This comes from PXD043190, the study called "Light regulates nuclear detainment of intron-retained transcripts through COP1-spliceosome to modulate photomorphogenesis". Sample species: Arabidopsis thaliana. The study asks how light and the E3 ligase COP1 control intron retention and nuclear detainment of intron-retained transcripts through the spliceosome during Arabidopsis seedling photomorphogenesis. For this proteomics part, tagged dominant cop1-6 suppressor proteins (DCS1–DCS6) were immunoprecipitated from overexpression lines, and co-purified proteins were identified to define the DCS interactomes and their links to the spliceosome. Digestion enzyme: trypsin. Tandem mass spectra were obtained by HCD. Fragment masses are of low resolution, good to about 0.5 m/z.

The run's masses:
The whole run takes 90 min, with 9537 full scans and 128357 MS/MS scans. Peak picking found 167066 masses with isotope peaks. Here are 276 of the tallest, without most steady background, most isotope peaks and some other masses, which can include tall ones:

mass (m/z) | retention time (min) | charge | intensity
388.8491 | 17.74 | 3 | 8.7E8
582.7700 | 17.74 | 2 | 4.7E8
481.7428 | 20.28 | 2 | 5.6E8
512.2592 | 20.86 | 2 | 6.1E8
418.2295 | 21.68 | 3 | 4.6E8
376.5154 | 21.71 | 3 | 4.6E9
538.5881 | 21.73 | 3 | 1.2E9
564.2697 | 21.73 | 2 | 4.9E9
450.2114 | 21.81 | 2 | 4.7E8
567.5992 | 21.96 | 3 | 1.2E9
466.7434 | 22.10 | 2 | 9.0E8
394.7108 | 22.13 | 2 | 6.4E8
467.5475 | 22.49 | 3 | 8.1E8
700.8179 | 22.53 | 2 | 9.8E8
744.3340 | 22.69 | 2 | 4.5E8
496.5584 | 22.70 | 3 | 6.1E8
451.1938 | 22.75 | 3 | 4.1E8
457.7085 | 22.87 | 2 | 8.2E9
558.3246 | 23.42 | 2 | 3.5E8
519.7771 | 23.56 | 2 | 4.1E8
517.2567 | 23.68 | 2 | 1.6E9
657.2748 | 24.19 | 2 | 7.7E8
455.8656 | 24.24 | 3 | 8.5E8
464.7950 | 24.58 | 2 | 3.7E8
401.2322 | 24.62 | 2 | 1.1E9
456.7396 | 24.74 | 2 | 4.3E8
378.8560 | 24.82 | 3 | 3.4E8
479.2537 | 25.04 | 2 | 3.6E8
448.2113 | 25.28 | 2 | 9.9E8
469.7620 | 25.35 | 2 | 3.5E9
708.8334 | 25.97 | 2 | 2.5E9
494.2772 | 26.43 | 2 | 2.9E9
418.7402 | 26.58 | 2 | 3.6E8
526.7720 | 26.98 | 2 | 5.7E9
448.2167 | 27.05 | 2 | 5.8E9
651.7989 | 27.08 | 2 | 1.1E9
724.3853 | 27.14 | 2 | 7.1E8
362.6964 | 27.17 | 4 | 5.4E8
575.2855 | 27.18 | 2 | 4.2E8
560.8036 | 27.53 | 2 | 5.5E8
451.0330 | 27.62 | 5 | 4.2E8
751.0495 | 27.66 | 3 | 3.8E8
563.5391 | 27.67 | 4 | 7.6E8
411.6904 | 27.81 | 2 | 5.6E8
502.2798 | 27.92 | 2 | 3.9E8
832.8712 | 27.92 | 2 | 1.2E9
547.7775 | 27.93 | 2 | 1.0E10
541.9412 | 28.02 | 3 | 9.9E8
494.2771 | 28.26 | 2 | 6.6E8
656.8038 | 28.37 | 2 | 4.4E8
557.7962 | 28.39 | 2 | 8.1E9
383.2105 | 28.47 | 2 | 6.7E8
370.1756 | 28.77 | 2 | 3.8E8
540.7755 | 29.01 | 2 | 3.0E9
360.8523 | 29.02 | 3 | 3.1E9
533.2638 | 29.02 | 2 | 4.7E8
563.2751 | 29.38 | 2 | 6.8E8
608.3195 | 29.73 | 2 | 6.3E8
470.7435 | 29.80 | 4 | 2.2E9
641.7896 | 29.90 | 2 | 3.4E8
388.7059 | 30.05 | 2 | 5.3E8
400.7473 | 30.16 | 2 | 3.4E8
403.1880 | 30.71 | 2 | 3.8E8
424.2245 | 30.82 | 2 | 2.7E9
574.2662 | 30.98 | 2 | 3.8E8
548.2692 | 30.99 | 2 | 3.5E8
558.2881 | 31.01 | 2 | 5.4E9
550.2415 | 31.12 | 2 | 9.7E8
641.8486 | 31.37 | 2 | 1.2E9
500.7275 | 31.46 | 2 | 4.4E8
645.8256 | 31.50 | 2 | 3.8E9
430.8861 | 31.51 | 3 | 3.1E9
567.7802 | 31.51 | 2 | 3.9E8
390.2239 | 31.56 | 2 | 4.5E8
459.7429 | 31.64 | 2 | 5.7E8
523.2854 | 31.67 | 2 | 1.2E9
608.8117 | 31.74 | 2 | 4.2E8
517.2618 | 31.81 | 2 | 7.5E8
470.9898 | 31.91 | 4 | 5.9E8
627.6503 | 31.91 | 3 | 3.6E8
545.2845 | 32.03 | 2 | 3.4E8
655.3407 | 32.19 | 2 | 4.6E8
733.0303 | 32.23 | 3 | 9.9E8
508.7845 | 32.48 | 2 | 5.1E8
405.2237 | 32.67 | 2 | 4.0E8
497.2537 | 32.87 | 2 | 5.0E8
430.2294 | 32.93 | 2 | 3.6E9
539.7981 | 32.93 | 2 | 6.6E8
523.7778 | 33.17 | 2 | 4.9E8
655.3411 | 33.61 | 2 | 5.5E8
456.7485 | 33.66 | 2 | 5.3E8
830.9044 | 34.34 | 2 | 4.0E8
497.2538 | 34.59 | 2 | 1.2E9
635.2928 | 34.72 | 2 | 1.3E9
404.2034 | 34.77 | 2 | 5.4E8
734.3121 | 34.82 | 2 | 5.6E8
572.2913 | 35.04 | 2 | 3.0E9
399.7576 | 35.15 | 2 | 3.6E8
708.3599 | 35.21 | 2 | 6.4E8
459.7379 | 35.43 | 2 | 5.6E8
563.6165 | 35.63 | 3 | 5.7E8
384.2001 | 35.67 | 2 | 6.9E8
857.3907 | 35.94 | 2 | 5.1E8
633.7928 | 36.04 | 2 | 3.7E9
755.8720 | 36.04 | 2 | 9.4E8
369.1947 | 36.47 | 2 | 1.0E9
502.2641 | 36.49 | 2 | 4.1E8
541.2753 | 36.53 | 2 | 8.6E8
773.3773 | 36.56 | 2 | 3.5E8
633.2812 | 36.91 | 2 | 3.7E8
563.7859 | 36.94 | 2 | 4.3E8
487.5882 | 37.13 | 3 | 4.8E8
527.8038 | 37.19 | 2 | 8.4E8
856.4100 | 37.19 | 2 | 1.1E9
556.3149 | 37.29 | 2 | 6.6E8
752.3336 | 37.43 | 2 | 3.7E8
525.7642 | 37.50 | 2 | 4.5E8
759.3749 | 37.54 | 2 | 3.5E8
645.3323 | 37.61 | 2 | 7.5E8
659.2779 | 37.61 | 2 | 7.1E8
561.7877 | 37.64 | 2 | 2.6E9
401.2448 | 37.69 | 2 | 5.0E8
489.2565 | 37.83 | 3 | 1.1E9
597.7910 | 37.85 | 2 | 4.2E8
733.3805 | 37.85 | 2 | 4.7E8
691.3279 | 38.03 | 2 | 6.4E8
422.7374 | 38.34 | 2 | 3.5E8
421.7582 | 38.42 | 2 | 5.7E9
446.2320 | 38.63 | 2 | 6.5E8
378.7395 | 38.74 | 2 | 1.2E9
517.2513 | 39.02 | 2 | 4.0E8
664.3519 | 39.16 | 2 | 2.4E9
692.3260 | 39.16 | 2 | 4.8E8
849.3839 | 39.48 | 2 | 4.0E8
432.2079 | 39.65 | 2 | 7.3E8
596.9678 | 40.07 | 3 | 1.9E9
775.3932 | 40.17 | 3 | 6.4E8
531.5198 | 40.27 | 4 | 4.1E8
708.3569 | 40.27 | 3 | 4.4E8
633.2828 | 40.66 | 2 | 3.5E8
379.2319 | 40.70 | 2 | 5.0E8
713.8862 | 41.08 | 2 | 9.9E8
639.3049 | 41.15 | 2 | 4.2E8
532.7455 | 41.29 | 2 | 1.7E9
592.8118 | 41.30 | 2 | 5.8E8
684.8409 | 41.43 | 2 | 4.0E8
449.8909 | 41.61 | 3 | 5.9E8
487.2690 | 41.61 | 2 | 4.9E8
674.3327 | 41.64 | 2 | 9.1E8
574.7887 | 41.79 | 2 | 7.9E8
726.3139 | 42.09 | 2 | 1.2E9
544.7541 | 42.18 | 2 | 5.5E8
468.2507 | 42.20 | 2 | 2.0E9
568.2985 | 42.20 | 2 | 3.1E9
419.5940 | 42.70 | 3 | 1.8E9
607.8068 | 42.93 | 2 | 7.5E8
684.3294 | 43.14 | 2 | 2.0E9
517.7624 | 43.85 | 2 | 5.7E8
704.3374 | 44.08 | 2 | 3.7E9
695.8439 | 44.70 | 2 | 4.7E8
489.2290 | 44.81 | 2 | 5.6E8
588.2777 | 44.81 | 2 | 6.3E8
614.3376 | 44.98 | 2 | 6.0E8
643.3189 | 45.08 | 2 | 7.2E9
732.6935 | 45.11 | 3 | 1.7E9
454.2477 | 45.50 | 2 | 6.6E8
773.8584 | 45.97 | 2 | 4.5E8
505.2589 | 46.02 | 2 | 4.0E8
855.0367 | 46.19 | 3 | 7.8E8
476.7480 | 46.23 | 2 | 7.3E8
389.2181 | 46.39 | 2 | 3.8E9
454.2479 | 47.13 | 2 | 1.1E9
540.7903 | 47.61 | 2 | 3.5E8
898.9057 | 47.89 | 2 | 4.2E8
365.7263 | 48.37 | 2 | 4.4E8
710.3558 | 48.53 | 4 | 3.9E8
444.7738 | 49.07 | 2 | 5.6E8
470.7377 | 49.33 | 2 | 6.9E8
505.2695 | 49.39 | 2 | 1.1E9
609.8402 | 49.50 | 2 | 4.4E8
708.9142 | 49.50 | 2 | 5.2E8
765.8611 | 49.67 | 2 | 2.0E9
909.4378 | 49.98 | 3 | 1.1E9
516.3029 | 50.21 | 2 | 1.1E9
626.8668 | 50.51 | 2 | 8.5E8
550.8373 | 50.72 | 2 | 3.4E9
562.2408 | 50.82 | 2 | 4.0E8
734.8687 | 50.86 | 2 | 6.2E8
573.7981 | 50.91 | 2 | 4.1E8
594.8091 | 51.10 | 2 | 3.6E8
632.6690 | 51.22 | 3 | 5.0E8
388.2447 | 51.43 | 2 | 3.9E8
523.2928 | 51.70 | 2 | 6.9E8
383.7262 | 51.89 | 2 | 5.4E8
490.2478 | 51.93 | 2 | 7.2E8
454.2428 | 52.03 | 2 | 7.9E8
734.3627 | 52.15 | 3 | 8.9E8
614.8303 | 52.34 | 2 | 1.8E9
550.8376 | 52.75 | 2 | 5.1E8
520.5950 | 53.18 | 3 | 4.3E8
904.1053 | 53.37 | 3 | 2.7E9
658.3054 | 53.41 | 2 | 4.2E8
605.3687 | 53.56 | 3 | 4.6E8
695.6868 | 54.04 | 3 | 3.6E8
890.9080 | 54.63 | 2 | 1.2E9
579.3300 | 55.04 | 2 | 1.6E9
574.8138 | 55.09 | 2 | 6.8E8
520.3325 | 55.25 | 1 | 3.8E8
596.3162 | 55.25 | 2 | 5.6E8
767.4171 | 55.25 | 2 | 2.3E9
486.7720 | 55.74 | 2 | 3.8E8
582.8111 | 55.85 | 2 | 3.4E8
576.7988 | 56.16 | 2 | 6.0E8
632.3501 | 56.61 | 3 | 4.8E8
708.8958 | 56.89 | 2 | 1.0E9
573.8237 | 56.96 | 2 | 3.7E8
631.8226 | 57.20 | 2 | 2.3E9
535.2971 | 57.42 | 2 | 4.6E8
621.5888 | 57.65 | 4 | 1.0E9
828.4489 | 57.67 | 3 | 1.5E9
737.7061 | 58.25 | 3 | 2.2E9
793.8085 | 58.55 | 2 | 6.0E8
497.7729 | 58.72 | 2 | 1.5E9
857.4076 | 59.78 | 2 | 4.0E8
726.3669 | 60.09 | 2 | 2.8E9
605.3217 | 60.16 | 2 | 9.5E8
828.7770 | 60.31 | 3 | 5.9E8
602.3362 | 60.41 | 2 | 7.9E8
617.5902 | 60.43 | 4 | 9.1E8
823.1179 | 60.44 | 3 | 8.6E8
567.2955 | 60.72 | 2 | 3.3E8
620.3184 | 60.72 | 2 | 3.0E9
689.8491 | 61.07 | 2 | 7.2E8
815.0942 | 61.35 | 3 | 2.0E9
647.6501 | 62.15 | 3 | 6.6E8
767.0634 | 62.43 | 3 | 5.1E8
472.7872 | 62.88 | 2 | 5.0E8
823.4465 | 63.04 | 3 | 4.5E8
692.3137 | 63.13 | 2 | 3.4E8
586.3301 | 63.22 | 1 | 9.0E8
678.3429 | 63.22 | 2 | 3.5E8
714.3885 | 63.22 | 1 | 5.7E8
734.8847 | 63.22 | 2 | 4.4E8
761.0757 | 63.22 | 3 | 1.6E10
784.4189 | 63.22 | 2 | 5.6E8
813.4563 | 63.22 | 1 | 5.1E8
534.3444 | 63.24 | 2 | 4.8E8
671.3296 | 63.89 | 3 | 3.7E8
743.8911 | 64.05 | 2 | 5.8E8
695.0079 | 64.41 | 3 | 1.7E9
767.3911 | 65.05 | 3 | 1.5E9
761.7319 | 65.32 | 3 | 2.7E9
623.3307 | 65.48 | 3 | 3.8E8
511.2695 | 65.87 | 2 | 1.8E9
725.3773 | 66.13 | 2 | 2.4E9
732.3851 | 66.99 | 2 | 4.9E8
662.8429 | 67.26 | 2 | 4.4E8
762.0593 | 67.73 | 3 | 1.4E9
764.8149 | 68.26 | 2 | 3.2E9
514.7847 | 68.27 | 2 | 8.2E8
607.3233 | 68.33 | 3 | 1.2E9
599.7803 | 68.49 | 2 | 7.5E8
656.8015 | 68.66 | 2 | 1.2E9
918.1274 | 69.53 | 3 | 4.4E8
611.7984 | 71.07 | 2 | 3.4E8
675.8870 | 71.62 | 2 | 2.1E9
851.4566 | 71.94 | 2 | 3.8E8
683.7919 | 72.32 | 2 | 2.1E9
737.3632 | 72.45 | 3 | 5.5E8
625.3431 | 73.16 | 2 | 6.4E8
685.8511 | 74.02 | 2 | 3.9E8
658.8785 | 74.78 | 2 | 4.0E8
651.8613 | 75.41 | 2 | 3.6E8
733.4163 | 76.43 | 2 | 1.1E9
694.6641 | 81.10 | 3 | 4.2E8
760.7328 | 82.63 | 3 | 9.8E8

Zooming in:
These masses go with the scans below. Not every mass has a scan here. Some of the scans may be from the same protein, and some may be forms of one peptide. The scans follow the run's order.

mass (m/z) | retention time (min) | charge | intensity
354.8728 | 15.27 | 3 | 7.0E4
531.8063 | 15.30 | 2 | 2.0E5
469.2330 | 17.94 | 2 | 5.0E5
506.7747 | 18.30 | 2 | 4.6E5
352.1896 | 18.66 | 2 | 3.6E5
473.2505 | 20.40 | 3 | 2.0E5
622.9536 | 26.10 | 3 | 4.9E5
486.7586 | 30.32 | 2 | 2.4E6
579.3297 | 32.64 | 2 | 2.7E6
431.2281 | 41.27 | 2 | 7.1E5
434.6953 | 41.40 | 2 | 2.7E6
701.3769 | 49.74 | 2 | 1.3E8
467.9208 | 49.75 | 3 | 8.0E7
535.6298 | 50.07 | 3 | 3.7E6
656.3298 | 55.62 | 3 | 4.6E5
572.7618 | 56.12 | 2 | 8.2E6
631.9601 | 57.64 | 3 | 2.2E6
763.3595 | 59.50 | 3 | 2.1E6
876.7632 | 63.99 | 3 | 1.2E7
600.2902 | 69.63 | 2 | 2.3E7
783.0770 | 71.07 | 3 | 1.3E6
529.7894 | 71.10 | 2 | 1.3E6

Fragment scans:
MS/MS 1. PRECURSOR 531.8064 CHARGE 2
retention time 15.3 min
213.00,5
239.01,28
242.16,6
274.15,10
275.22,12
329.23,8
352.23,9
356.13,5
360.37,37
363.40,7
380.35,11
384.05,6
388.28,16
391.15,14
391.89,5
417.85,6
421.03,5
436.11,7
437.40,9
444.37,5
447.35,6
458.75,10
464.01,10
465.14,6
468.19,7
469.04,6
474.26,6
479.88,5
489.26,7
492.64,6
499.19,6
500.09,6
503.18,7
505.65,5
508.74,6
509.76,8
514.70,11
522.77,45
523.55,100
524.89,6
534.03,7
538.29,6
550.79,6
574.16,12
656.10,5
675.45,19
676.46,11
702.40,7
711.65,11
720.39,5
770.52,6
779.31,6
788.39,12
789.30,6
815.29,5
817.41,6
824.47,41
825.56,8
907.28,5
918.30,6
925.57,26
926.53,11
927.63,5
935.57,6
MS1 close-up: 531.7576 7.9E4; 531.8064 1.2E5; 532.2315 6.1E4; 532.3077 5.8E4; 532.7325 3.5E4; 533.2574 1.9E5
Sequence: HTIHGEIKK (confidence 99%)
Fragment assignments:
275.22 → y2
388.28 → y3
824.47 → y7
925.57 → y8
239.01 → b2
352.23 → b3
489.26 → b4
675.45 → b6
788.39 → b7
458.75 → b8^2
522.77 → precursor-18^2
676.46 → b6 isotope
789.30 → b7 isotope
825.56 → y7 isotope
926.53 → y8 isotope

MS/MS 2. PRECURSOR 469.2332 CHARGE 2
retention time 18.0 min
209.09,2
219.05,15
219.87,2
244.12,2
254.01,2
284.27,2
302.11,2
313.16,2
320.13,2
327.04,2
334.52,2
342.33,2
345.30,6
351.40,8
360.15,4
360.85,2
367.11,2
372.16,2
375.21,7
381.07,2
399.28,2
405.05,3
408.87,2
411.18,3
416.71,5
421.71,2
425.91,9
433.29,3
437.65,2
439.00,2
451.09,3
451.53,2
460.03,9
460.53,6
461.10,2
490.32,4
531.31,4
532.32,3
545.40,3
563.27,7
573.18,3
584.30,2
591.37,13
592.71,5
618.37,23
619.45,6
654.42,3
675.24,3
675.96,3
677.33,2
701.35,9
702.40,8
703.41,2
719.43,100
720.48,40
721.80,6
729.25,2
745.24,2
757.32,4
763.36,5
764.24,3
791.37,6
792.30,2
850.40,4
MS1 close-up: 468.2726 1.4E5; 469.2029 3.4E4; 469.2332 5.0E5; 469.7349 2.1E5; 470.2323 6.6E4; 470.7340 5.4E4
Sequence: SMTSRPMK (confidence 99%)
Fragment assignments:
375.21 → y3
531.31 → y4
618.37 → y5
719.43 → y6
850.40 → y7
425.91 → y7^2
219.05 → b2
320.13 → b3
563.27 → b5
791.37 → b7
701.35 → y6-18
763.36 → a7
460.03 → precursor-18^2
619.45 → y5 isotope
720.48 → y6 isotope
792.30 → b7 isotope

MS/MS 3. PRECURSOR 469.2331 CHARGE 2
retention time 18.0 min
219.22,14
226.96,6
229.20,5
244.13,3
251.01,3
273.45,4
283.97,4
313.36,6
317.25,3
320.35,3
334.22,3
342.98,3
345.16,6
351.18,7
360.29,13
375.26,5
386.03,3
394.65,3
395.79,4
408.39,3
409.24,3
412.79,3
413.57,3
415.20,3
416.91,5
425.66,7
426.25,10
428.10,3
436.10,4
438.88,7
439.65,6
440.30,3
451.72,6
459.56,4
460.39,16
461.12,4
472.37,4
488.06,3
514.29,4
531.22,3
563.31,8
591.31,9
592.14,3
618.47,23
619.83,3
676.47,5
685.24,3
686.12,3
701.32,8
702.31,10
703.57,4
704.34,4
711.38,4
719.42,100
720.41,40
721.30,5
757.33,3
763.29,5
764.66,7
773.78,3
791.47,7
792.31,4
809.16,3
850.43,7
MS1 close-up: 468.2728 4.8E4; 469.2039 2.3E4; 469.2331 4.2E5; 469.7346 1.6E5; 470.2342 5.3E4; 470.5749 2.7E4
The same precursor as scan 2 and at about the same time. The peaks in common include scan 2's b2, b5, b7, y3, y5, y6 and y7.
Sequence: SMTSRPMK (confidence 99%)
Fragment assignments:
375.26 → y3
618.47 → y5
719.42 → y6
360.29 → y6^2
850.43 → y7
219.22 → b2
563.31 → b5
791.47 → b7
701.32 → y6-18
702.31 → y6-17
460.39 → precursor-18^2
720.41 → y6 isotope
792.31 → b7 isotope

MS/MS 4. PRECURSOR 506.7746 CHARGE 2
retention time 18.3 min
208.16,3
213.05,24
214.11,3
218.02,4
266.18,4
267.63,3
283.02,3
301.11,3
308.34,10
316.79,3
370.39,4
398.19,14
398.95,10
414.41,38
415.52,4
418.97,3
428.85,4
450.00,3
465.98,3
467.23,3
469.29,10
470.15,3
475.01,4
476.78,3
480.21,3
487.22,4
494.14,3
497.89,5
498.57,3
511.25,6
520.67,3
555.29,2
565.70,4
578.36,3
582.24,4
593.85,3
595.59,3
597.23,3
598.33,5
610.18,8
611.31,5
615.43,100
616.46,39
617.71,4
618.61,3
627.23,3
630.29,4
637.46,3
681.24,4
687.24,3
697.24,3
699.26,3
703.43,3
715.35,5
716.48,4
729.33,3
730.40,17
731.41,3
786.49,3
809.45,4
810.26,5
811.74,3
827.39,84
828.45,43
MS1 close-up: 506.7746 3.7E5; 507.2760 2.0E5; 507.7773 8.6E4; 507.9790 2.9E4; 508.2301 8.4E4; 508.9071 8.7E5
Sequence: GKPDPSNVAK (confidence 99%)
Fragment assignments:
615.43 → y6
308.34 → y6^2
730.40 → y7
827.39 → y8
414.41 → y8^2
398.19 → b4
582.24 → b6
598.33 → y6-17
809.45 → y8-18
469.29 → y9-18^2
266.18 → b3-17
616.46 → y6 isotope
731.41 → y7 isotope
828.45 → y8 isotope

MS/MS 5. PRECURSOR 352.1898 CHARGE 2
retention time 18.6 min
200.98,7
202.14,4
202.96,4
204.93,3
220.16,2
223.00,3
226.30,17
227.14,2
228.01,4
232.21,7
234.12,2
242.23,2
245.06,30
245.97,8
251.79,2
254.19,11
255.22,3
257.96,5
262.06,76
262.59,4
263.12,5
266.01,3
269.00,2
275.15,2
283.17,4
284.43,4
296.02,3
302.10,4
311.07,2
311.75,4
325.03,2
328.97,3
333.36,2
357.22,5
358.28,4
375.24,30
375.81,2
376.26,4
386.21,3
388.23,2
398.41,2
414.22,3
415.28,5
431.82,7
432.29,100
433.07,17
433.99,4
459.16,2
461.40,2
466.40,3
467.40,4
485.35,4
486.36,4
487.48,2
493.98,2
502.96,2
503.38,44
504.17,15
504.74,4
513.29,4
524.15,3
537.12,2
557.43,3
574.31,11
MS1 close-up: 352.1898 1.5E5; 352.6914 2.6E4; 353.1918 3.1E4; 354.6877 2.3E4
Sequence: EAAGISR (confidence 99%)
Fragment assignments:
262.06 → y2
375.24 → y3
432.29 → y4
503.38 → y5
574.31 → y6
200.98 → b2
254.19 → b3-18

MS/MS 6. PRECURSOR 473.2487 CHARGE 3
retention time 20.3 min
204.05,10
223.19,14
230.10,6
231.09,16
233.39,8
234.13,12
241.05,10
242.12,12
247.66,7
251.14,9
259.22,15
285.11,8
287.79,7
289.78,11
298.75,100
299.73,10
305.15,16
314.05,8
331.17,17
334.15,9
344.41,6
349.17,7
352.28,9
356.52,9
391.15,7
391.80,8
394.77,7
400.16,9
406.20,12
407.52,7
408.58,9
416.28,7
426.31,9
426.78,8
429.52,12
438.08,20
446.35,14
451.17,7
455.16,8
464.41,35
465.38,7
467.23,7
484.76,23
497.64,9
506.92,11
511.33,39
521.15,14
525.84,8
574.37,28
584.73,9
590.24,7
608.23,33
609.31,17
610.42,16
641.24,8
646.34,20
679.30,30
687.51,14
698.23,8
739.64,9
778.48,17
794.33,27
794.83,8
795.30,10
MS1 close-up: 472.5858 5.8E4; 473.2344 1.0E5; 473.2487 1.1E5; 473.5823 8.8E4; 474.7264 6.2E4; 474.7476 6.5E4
Sequence: RKPEIDASDTTGK (confidence 99%)
Fragment assignments:
204.05 → y2
305.15 → y3
406.20 → y4
521.15 → y5
608.23 → y6
679.30 → y7
794.33 → y8
285.11 → b2
511.33 → b4
506.92 → b9^2
590.24 → y6-18
467.23 → precursor-18^3
609.31 → y6 isotope

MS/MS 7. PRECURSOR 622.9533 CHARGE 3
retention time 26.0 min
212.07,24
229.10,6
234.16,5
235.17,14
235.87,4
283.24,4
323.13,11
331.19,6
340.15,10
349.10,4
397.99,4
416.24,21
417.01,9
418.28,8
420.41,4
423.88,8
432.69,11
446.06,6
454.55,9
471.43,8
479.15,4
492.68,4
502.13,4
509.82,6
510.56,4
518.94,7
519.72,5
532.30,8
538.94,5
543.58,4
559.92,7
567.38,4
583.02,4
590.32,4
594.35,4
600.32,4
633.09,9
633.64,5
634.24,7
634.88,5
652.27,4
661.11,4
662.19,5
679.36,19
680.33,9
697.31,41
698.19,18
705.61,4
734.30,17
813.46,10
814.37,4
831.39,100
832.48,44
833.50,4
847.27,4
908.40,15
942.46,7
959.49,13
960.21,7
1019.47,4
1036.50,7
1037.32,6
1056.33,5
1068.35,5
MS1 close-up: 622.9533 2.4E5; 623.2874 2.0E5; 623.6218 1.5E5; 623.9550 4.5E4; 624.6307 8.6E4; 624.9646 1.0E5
Sequence: HPNFSNPNQPTTNNER (confidence 99%)
Fragment assignments:
418.28 → y3
532.30 → y4
734.30 → y6
831.39 → y7
416.24 → y7^2
959.49 → y8
235.17 → b2
697.31 → b6
908.40 → b8
454.55 → b8^2
1036.50 → b9
518.94 → b9^2
567.38 → b10^2
813.46 → y7-18
942.46 → y8-17
471.43 → y8-18^2
331.19 → b3-18
679.36 → b6-18
1019.47 → b9-17
698.19 → b6 isotope
832.48 → y7 isotope

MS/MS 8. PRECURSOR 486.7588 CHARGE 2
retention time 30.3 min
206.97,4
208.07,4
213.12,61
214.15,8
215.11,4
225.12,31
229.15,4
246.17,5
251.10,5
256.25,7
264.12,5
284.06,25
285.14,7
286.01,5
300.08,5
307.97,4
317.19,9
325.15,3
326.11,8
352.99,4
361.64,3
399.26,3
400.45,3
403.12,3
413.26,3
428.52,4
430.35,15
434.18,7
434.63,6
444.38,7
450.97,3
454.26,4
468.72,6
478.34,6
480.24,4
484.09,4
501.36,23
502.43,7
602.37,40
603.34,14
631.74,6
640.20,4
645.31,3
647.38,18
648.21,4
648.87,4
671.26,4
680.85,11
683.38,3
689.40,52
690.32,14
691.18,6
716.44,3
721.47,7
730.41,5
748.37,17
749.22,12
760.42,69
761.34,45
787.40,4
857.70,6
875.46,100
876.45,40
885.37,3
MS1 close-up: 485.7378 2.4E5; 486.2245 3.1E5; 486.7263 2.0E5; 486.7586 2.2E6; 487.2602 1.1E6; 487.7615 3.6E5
Sequence: PDASTALAAR (confidence 99%)
Fragment assignments:
246.17 → y2
317.19 → y3
430.35 → y4
501.36 → y5
602.37 → y6
689.40 → y7
760.42 → y8
875.46 → y9
213.12 → b2
284.06 → b3
229.15 → y2-17
413.26 → y4-17
454.26 → b5-18
502.43 → y5 isotope
603.34 → y6 isotope
690.32 → y7 isotope
876.45 → y9 isotope

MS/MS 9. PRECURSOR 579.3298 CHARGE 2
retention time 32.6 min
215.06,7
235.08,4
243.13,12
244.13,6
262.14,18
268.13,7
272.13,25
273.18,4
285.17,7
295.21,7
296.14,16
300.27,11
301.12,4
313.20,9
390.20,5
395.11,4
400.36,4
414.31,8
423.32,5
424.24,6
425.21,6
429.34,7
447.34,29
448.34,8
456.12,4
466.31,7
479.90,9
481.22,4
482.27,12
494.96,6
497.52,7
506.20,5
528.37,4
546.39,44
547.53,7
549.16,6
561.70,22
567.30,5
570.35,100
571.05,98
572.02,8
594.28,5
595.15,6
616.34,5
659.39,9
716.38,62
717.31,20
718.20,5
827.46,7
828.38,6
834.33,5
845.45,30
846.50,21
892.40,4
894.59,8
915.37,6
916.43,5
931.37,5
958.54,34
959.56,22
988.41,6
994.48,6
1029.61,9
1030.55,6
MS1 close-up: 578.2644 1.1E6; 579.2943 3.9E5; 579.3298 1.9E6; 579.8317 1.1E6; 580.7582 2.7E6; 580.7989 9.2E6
Sequence: QALEGIVGKDK (confidence 99%)
Fragment assignments:
262.14 → y2
390.20 → y3
447.34 → y4
546.39 → y5
659.39 → y6
716.38 → y7
845.45 → y8
423.32 → y8^2
958.54 → y9
479.90 → y9^2
1029.61 → y10
313.20 → b3
429.34 → y4-18
528.37 → y5-18
827.46 → y8-18
295.21 → b3-18
296.14 → b3-17
424.24 → b4-18
425.21 → b4-17
481.22 → b5-18
482.27 → b5-17
594.28 → b6-18
994.48 → b10-17
285.17 → a3
570.35 → precursor-18^2
448.34 → y4 isotope
547.53 → y5 isotope
717.31 → y7 isotope
846.50 → y8 isotope
959.56 → y9 isotope
1030.55 → y10 isotope

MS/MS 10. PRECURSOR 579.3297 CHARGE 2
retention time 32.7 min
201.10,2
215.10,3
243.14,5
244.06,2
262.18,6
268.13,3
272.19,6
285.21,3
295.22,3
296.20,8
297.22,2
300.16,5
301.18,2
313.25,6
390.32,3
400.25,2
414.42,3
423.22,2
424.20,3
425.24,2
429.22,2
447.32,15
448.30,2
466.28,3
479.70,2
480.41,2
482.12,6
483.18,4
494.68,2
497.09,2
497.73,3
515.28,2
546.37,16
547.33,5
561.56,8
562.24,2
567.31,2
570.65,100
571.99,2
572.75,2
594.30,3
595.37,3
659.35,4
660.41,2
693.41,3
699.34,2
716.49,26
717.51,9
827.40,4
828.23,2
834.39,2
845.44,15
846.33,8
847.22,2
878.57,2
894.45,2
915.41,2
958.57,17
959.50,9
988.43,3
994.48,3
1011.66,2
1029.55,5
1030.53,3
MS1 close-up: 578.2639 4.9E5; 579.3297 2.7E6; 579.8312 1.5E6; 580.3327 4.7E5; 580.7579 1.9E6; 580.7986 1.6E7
The same precursor as scan 9 and at about the same time. The peaks in common include scan 9's y3, y4, y5, y6, y7, y8, y9 and y10.
Sequence: QALEGIVGKDK (confidence 99%)
Fragment assignments:
262.18 → y2
390.32 → y3
447.32 → y4
546.37 → y5
659.35 → y6
716.49 → y7
845.44 → y8
958.57 → y9
1029.55 → y10
313.25 → b3
429.22 → y4-18
827.40 → y8-18
295.22 → b3-18
296.20 → b3-17
424.20 → b4-18
594.30 → b6-18
595.37 → b6-17
693.41 → b7-18
878.57 → b9-18
994.48 → b10-17
285.21 → a3
570.65 → precursor-18^2
448.30 → y4 isotope
547.33 → y5 isotope
660.41 → y6 isotope
717.51 → y7 isotope
828.23 → y8-18 isotope
846.33 → y8 isotope
959.50 → y9 isotope
1030.53 → y10 isotope

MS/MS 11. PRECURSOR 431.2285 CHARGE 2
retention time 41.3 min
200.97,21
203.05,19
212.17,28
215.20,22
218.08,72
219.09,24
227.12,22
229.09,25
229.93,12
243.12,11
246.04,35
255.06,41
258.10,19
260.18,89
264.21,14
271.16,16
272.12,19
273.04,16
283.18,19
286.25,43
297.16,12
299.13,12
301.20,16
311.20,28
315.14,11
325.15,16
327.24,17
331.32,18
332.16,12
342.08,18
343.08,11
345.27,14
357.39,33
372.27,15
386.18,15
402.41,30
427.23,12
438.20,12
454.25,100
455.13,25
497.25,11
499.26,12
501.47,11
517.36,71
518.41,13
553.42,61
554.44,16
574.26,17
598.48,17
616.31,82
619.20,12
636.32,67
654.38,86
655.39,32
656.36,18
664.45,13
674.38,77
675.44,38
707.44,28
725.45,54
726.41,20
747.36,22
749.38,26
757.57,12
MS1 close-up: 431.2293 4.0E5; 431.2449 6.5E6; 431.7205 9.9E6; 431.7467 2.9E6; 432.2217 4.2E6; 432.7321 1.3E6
Sequence: NMVDAAKL (confidence 99%)
Fragment assignments:
260.18 → y2
331.32 → y3
517.36 → y5
616.31 → y6
747.36 → y7
246.04 → b2
345.27 → b3
243.12 → y2-17
499.26 → y5-18
229.09 → b2-17
218.08 → a2
518.41 → y5 isotope

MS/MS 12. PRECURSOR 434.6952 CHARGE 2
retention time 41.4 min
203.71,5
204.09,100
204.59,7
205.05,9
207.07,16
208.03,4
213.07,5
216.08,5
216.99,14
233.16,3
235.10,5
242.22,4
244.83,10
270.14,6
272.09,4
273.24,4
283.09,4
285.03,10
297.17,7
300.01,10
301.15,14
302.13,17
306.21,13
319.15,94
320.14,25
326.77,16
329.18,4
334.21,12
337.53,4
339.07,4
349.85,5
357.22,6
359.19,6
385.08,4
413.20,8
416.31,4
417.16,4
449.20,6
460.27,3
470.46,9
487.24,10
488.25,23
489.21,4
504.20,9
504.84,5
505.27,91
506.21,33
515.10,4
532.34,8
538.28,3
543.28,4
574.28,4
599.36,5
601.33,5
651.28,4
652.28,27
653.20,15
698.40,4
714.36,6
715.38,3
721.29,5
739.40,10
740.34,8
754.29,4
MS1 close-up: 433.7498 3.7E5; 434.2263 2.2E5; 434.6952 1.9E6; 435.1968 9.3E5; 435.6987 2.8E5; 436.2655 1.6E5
Sequence: ESFWDGK (confidence 99%)
Fragment assignments:
204.09 → y2
319.15 → y3
505.27 → y4
652.28 → y5
326.77 → y5^2
739.40 → y6
216.99 → b2
301.15 → y3-18
302.13 → y3-17
487.24 → y4-18
488.25 → y4-17
721.29 → y6-18
489.21 → y4-17 isotope
506.21 → y4 isotope
653.20 → y5 isotope

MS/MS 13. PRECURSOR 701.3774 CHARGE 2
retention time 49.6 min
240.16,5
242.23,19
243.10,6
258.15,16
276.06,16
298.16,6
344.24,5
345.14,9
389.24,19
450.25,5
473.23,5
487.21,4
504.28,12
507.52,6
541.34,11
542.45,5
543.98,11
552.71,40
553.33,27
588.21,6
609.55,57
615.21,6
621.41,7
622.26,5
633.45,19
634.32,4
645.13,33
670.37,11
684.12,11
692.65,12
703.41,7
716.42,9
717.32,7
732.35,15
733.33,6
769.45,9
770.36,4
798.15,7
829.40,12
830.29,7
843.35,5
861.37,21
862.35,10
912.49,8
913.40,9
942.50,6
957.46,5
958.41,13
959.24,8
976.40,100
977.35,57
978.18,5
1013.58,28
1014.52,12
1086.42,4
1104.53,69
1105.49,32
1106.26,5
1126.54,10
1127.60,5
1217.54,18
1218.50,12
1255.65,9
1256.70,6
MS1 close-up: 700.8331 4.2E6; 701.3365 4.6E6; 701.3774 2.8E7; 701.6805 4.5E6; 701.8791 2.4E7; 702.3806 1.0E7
Sequence: LAIKDEVEDLEK (confidence 99%)
Fragment assignments:
276.06 → y2
389.24 → y3
504.28 → y4
633.45 → y5
732.35 → y6
861.37 → y7
976.40 → y8
1104.53 → y9
552.71 → y9^2
1217.54 → y10
609.55 → y10^2
645.13 → y11^2
298.16 → b3
541.34 → b5
670.37 → b6
769.45 → b7
1013.58 → b9
1126.54 → b10
1255.65 → b11
258.15 → y2-18
487.21 → y4-17
615.21 → y5-18
843.35 → y7-18
958.41 → y8-18
543.98 → y9-18^2
692.65 → precursor-18^2
542.45 → b5 isotope
634.32 → y5 isotope
733.33 → y6 isotope
770.36 → b7 isotope
862.35 → y7 isotope
959.24 → y8-18 isotope
977.35 → y8 isotope
1014.52 → b9 isotope
1105.49 → y9 isotope
1127.60 → b10 isotope
1218.50 → y10 isotope
1256.70 → b11 isotope

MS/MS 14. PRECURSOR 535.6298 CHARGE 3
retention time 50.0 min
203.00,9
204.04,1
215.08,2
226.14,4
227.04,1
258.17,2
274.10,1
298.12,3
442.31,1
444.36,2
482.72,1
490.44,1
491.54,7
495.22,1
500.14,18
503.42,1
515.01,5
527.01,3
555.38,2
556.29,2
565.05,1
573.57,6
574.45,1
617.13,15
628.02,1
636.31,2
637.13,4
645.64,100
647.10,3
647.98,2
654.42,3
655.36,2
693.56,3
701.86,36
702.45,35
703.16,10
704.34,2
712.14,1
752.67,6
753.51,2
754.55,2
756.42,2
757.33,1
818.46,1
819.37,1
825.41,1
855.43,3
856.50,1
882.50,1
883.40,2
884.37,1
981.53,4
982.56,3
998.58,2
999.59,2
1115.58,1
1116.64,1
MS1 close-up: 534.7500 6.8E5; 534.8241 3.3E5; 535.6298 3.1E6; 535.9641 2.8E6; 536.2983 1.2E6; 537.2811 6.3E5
Sequence: TTIGSFPQTVELRR (confidence 99%)
Fragment assignments:
500.14 → y8^2
617.13 → y10^2
645.64 → y11^2
701.86 → y12^2
752.67 → y13^2
203.00 → b2
654.42 → y5-18
981.53 → y8-17
298.12 → b3-18
982.56 → y8-17 isotope

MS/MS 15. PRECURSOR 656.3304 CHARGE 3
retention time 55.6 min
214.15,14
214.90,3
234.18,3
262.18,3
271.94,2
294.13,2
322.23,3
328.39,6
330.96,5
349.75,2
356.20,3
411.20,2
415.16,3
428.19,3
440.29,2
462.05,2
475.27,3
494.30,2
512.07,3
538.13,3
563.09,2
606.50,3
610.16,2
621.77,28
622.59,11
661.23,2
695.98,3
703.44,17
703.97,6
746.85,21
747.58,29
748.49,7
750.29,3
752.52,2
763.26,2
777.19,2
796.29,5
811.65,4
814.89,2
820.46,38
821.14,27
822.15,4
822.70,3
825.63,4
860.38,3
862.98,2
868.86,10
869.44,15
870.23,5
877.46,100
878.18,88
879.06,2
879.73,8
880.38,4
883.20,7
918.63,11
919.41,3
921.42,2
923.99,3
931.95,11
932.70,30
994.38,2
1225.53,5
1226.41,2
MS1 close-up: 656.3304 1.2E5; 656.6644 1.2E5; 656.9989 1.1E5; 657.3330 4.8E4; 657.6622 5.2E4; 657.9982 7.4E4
Sequence: NVNFSYPARPEEQIFR (confidence 99%)
Fragment assignments:
322.23 → y2
918.63 → y7
621.77 → y10^2
746.85 → y12^2
820.46 → y13^2
877.46 → y14^2
214.15 → b2
328.39 → b3
475.27 → b4
868.86 → y14-18^2 or y14-17^2

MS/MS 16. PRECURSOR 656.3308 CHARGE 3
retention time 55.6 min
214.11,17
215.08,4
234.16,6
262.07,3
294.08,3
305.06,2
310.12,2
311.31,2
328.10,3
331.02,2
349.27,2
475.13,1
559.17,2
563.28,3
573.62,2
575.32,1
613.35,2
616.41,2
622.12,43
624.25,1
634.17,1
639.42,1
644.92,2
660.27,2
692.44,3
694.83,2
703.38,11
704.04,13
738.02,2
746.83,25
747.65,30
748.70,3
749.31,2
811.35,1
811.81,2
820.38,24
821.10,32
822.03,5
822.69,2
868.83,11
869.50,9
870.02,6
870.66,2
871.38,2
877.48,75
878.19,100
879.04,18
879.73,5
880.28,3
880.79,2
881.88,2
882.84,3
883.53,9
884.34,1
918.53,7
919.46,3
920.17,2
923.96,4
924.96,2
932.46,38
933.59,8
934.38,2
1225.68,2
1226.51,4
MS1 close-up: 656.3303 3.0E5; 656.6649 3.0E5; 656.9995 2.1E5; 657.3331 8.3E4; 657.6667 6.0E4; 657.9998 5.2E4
Same precursor as scan 15 and at about the same time. The peaks in common include scan 15's b2, b3, y7, y10^2, y12^2, y13^2 and y14^2.
Sequence: NVNFSYPARPEEQIFR (confidence 99%)
Fragment assignments:
563.28 → y4
692.44 → y5
918.53 → y7
622.12 → y10^2
746.83 → y12^2
820.38 → y13^2
877.48 → y14^2
214.11 → b2
328.10 → b3
305.06 → y2-17
1225.68 → y10-17
310.12 → b3-18
868.83 → y14-18^2 or y14-17^2
919.46 → y7 isotope

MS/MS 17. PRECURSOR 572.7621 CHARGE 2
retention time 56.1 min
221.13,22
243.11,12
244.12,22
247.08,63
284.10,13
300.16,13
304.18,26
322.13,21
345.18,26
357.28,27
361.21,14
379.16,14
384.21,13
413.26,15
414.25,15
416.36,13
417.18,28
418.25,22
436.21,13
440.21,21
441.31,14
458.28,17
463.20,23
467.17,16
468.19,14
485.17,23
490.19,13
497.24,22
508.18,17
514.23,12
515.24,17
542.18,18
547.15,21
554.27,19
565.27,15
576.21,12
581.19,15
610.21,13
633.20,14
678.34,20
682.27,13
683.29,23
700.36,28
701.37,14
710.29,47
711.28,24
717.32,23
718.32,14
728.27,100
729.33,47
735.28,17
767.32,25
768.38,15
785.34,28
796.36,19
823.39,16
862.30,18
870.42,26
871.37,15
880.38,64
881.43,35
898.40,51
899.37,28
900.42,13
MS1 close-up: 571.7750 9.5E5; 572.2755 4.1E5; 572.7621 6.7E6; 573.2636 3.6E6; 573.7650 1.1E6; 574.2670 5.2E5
Sequence: YGYTGGEIGLD (confidence 99%)
Fragment assignments:
247.08 → y2
304.18 → y3
417.18 → y4
221.13 → b2
384.21 → b3
485.17 → b4
542.18 → b5
728.27 → b7
898.40 → b9
467.17 → b4-18
581.19 → b6-18
710.29 → b7-18
823.39 → b8-18
880.38 → b9-18
711.28 → b7-18 isotope
729.33 → b7 isotope
881.43 → b9-18 isotope
899.37 → b9 isotope

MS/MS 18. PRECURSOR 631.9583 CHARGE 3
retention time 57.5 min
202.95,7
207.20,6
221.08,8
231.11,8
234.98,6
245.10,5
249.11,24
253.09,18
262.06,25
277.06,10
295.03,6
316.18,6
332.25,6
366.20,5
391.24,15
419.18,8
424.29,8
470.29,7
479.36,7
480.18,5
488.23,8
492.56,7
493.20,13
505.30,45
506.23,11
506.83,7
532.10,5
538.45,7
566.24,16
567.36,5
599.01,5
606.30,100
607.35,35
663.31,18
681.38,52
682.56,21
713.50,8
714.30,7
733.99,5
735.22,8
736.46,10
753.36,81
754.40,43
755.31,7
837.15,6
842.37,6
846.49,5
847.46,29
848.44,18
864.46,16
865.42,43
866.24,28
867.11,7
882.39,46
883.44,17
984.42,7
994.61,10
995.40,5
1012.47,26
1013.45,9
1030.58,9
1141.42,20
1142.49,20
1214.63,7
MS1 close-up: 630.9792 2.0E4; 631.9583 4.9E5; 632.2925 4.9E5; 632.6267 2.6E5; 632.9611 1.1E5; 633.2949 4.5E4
Sequence: SDLLHDPSFEFTNESR (confidence 99%)
Fragment assignments:
262.06 → y2
391.24 → y3
505.30 → y4
253.09 → y4^2
606.30 → y5
753.36 → y6
882.39 → y7
846.49 → y14^2
202.95 → b2
316.18 → b3
566.24 → b5
681.38 → b6
865.42 → b8
1012.47 → b9
1141.42 → b10
245.10 → y2-17
488.23 → y4-17
864.46 → y7-18
663.31 → b6-18
847.46 → b8-18
424.29 → b8-18^2
506.23 → y4 isotope
567.36 → b5 isotope
682.56 → b6 isotope
754.40 → y6 isotope
848.44 → b8-18 isotope
866.24 → b8 isotope
883.44 → y7 isotope
1013.45 → b9 isotope

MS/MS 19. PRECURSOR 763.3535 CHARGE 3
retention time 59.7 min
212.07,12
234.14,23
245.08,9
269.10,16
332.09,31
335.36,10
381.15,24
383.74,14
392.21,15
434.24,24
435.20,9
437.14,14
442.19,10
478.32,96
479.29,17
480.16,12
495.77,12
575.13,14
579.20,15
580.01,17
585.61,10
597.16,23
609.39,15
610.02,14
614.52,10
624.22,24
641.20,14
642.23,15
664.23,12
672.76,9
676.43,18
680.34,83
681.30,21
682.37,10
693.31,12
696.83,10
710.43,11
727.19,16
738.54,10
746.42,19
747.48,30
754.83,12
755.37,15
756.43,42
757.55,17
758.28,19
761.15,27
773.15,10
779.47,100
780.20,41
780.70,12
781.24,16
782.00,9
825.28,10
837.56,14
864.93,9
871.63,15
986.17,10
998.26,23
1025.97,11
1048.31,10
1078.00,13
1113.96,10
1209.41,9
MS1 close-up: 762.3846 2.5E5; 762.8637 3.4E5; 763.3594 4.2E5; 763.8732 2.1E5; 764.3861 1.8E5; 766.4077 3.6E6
Sequence: NEHDLAVPNGENEIYDPFSK (confidence 99%)
Fragment assignments:
234.14 → y2
478.32 → y4
756.43 → y6
755.37 → y13^2
609.39 → b5
680.34 → b6
779.47 → b7
495.77 → b9^2
710.43 → b13^2
381.15 → b3 or y3
479.29 → y4 isotope
681.30 → b6 isotope
757.55 → y6 isotope

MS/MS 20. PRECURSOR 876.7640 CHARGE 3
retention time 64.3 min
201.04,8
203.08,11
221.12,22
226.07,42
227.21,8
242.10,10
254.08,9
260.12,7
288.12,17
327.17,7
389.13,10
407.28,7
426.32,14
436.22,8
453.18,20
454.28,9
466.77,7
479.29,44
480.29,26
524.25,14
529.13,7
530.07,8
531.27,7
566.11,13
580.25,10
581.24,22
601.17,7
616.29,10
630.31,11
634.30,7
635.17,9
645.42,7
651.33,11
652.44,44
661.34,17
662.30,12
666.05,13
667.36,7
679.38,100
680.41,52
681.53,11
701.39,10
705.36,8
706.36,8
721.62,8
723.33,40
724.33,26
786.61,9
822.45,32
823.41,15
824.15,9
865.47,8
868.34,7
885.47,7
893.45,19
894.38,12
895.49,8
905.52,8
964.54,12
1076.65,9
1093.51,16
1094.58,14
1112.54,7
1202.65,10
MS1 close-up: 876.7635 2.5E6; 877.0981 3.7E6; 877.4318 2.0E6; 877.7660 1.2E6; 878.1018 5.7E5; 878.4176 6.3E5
Sequence: QLSPLPSPSSSRSSSASASTFSYSIP (confidence 60%); alternatively something else (confidence 40%)
Fragment assignments:
479.29 → y4
566.11 → y5
242.10 → b2
426.32 → b4
723.33 → b7
1112.54 → y11-18
705.36 → b7-18

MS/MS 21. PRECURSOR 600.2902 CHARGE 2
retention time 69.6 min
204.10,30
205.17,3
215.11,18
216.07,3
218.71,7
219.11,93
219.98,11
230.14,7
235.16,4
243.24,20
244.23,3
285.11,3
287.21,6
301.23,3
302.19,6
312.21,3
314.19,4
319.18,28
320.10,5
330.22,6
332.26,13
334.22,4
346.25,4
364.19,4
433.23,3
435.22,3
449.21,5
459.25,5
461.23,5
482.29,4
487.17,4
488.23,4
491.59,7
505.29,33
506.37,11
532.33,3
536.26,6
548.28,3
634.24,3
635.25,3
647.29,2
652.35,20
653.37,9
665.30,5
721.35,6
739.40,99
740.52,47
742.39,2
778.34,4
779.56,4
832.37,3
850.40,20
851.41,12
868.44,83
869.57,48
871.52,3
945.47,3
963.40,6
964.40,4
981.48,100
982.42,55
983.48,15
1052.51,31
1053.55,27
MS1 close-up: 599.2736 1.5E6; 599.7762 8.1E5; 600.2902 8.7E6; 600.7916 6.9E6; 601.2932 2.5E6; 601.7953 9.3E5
Relative to scan 12, this peptide measures about 331.19 Da heavier. The peaks in common include scan 12's y2, y3, y4, y5 and y6. Moved by the same mass: that scan's b2 to 548.28 (b5 here).
Sequence: FALESFWDGK (confidence 99%)
Fragment assignments:
204.10 → y2
319.18 → y3
505.29 → y4
652.35 → y5
739.40 → y6
868.44 → y7
981.48 → y8
1052.51 → y9
219.11 → b2
332.26 → b3
461.23 → b4
548.28 → b5
301.23 → y3-18
302.19 → y3-17
487.17 → y4-18
634.24 → y5-18
721.35 → y6-18
850.40 → y7-18
963.40 → y8-18
314.19 → b3-18
433.23 → a4
506.37 → y4 isotope
653.37 → y5 isotope
740.52 → y6 isotope
869.57 → y7 isotope
982.42 → y8 isotope

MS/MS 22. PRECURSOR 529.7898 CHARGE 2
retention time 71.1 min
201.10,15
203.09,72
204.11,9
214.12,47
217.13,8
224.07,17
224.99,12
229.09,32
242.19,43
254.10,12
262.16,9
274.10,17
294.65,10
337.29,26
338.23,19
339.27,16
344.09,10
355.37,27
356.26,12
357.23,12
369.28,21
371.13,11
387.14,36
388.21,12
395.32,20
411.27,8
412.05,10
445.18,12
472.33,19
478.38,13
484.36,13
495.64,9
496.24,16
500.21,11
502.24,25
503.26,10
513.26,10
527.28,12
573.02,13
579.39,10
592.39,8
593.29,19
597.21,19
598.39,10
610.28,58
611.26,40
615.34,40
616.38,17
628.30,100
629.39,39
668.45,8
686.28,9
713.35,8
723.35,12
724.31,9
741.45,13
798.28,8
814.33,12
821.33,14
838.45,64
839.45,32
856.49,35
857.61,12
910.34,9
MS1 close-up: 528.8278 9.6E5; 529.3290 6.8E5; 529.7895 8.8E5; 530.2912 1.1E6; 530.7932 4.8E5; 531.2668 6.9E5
Sequence: QILGTDLDAL (confidence 99%)
Fragment assignments:
203.09 → y2
242.19 → b2
355.37 → b3
513.26 → b5
628.30 → b6
741.45 → b7
856.49 → b8
224.07 → b2-18
337.29 → b3-18
395.32 → b4-17
496.24 → b5-17
610.28 → b6-18
723.35 → b7-18
838.45 → b8-18
214.12 → a2
629.39 → b6 isotope
839.45 → b8-18 isotope
857.61 → b8 isotope

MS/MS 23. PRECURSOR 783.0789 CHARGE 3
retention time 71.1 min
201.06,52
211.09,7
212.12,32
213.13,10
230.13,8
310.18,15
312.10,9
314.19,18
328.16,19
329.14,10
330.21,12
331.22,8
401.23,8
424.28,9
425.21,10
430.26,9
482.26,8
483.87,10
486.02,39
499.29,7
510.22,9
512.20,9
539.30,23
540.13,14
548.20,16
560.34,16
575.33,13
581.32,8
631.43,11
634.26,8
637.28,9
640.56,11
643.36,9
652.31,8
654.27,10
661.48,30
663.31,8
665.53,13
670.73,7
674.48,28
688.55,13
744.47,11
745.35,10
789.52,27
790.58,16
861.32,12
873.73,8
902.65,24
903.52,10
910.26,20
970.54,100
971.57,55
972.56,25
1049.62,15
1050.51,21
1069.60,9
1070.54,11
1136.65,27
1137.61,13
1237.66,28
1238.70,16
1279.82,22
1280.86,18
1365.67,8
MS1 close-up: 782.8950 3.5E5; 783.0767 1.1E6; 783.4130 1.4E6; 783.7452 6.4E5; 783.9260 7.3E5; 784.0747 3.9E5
Sequence: SLLTDPNPDDPLVPEIAHIYK (confidence 99%)
Fragment assignments:
310.18 → y2
212.12 → y3^2
560.34 → y4
744.47 → y6
970.54 → y8
486.02 → y8^2
1069.60 → y9
1279.82 → y11
640.56 → y11^2
861.32 → y15^2
201.06 → b2
314.19 → b3
512.20 → b5-18
1050.51 → b10-18
971.57 → y8 isotope
1280.86 → y11 isotope

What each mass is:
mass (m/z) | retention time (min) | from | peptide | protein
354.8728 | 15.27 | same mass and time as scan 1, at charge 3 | HTIHGEIKK | rpl33
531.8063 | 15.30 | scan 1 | HTIHGEIKK | rpl33
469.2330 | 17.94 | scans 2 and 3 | SMTSRPMK | MS1
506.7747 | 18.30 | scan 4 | GKPDPSNVAK | FPS1
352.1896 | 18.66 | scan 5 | EAAGISR | rpl33
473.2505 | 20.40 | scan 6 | RKPEIDASDTTGK | ABCB21
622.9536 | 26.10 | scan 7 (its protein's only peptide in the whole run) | HPNFSNPNQPTTNNER | PCMP-H33 (rests on one peptide)
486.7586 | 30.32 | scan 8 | PDASTALAAR | Serine/threonine-protein kinase BSK1-like TPR repeats domain-containing protein (A0A654F440)
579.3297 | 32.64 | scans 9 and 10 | QALEGIVGKDK | MS1
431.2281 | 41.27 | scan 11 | NMVDAAKL | MS1
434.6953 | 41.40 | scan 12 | ESFWDGK | MS1 (or a close relative)
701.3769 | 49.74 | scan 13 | LAIKDEVEDLEK | MS1 (or a close relative)
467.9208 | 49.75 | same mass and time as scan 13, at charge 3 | LAIKDEVEDLEK | MS1 (or a close relative)
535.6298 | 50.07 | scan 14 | TTIGSFPQTVELRR | MS1 (or a close relative)
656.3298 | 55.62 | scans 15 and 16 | NVNFSYPARPEEQIFR | ABCB21
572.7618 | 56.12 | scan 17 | YGYTGGEIGLD | MS1
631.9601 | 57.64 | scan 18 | SDLLHDPSFEFTNESR | FPS1
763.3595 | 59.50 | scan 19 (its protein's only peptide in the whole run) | NEHDLAVPNGENEIYDPFSK | RING-type domain-containing protein (A0A178VJF6) (rests on one peptide)
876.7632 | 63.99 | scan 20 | QLSPLPSPSSSRSSSASASTFSYSIP (uncertain) | Serine/threonine-protein kinase BSK1-like TPR repeats domain-containing protein (A0A654F440), if the peptide is right
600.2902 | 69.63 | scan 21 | FALESFWDGK | MS1 (or a close relative)
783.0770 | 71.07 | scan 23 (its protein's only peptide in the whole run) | SLLTDPNPDDPLVPEIAHIYK | hypothetical protein (A0A7G2E8X0) (or a close relative) (rests on one peptide)
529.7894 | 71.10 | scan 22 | QILGTDLDAL | FSD2

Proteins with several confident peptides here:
- Scans 1 and 5: 2 peptides of Large ribosomal subunit protein bL33c (rpl33, P56796). These scans cover residues 26-32 and 58-66 of its 66 residues.
- Scans 2, 3, 9, 10, 11, 12, 13, 14, 17 and 21: 8 peptides of 5-methyltetrahydropteroyltriglutamate--homocysteine methyltransferase 1 (MS1, O50008). These scans cover residues 19-28, 82-92, 311-321, 435-448, 548-555, 585-596 and 749-756 of its 765 residues. 4 of the peptides could also come from a close relative.
- Scans 4 and 18: 2 peptides of Farnesyl pyrophosphate synthase 1, mitochondrial (FPS1, Q09152). These scans cover residues 59-74 and 322-331 of its 384 residues.
- Scans 6, 15 and 16: 2 peptides of ABC transporter B family member 21 (ABCB21, Q9M1Q9). These scans cover residues 382-394 and 407-422 of its 1296 residues.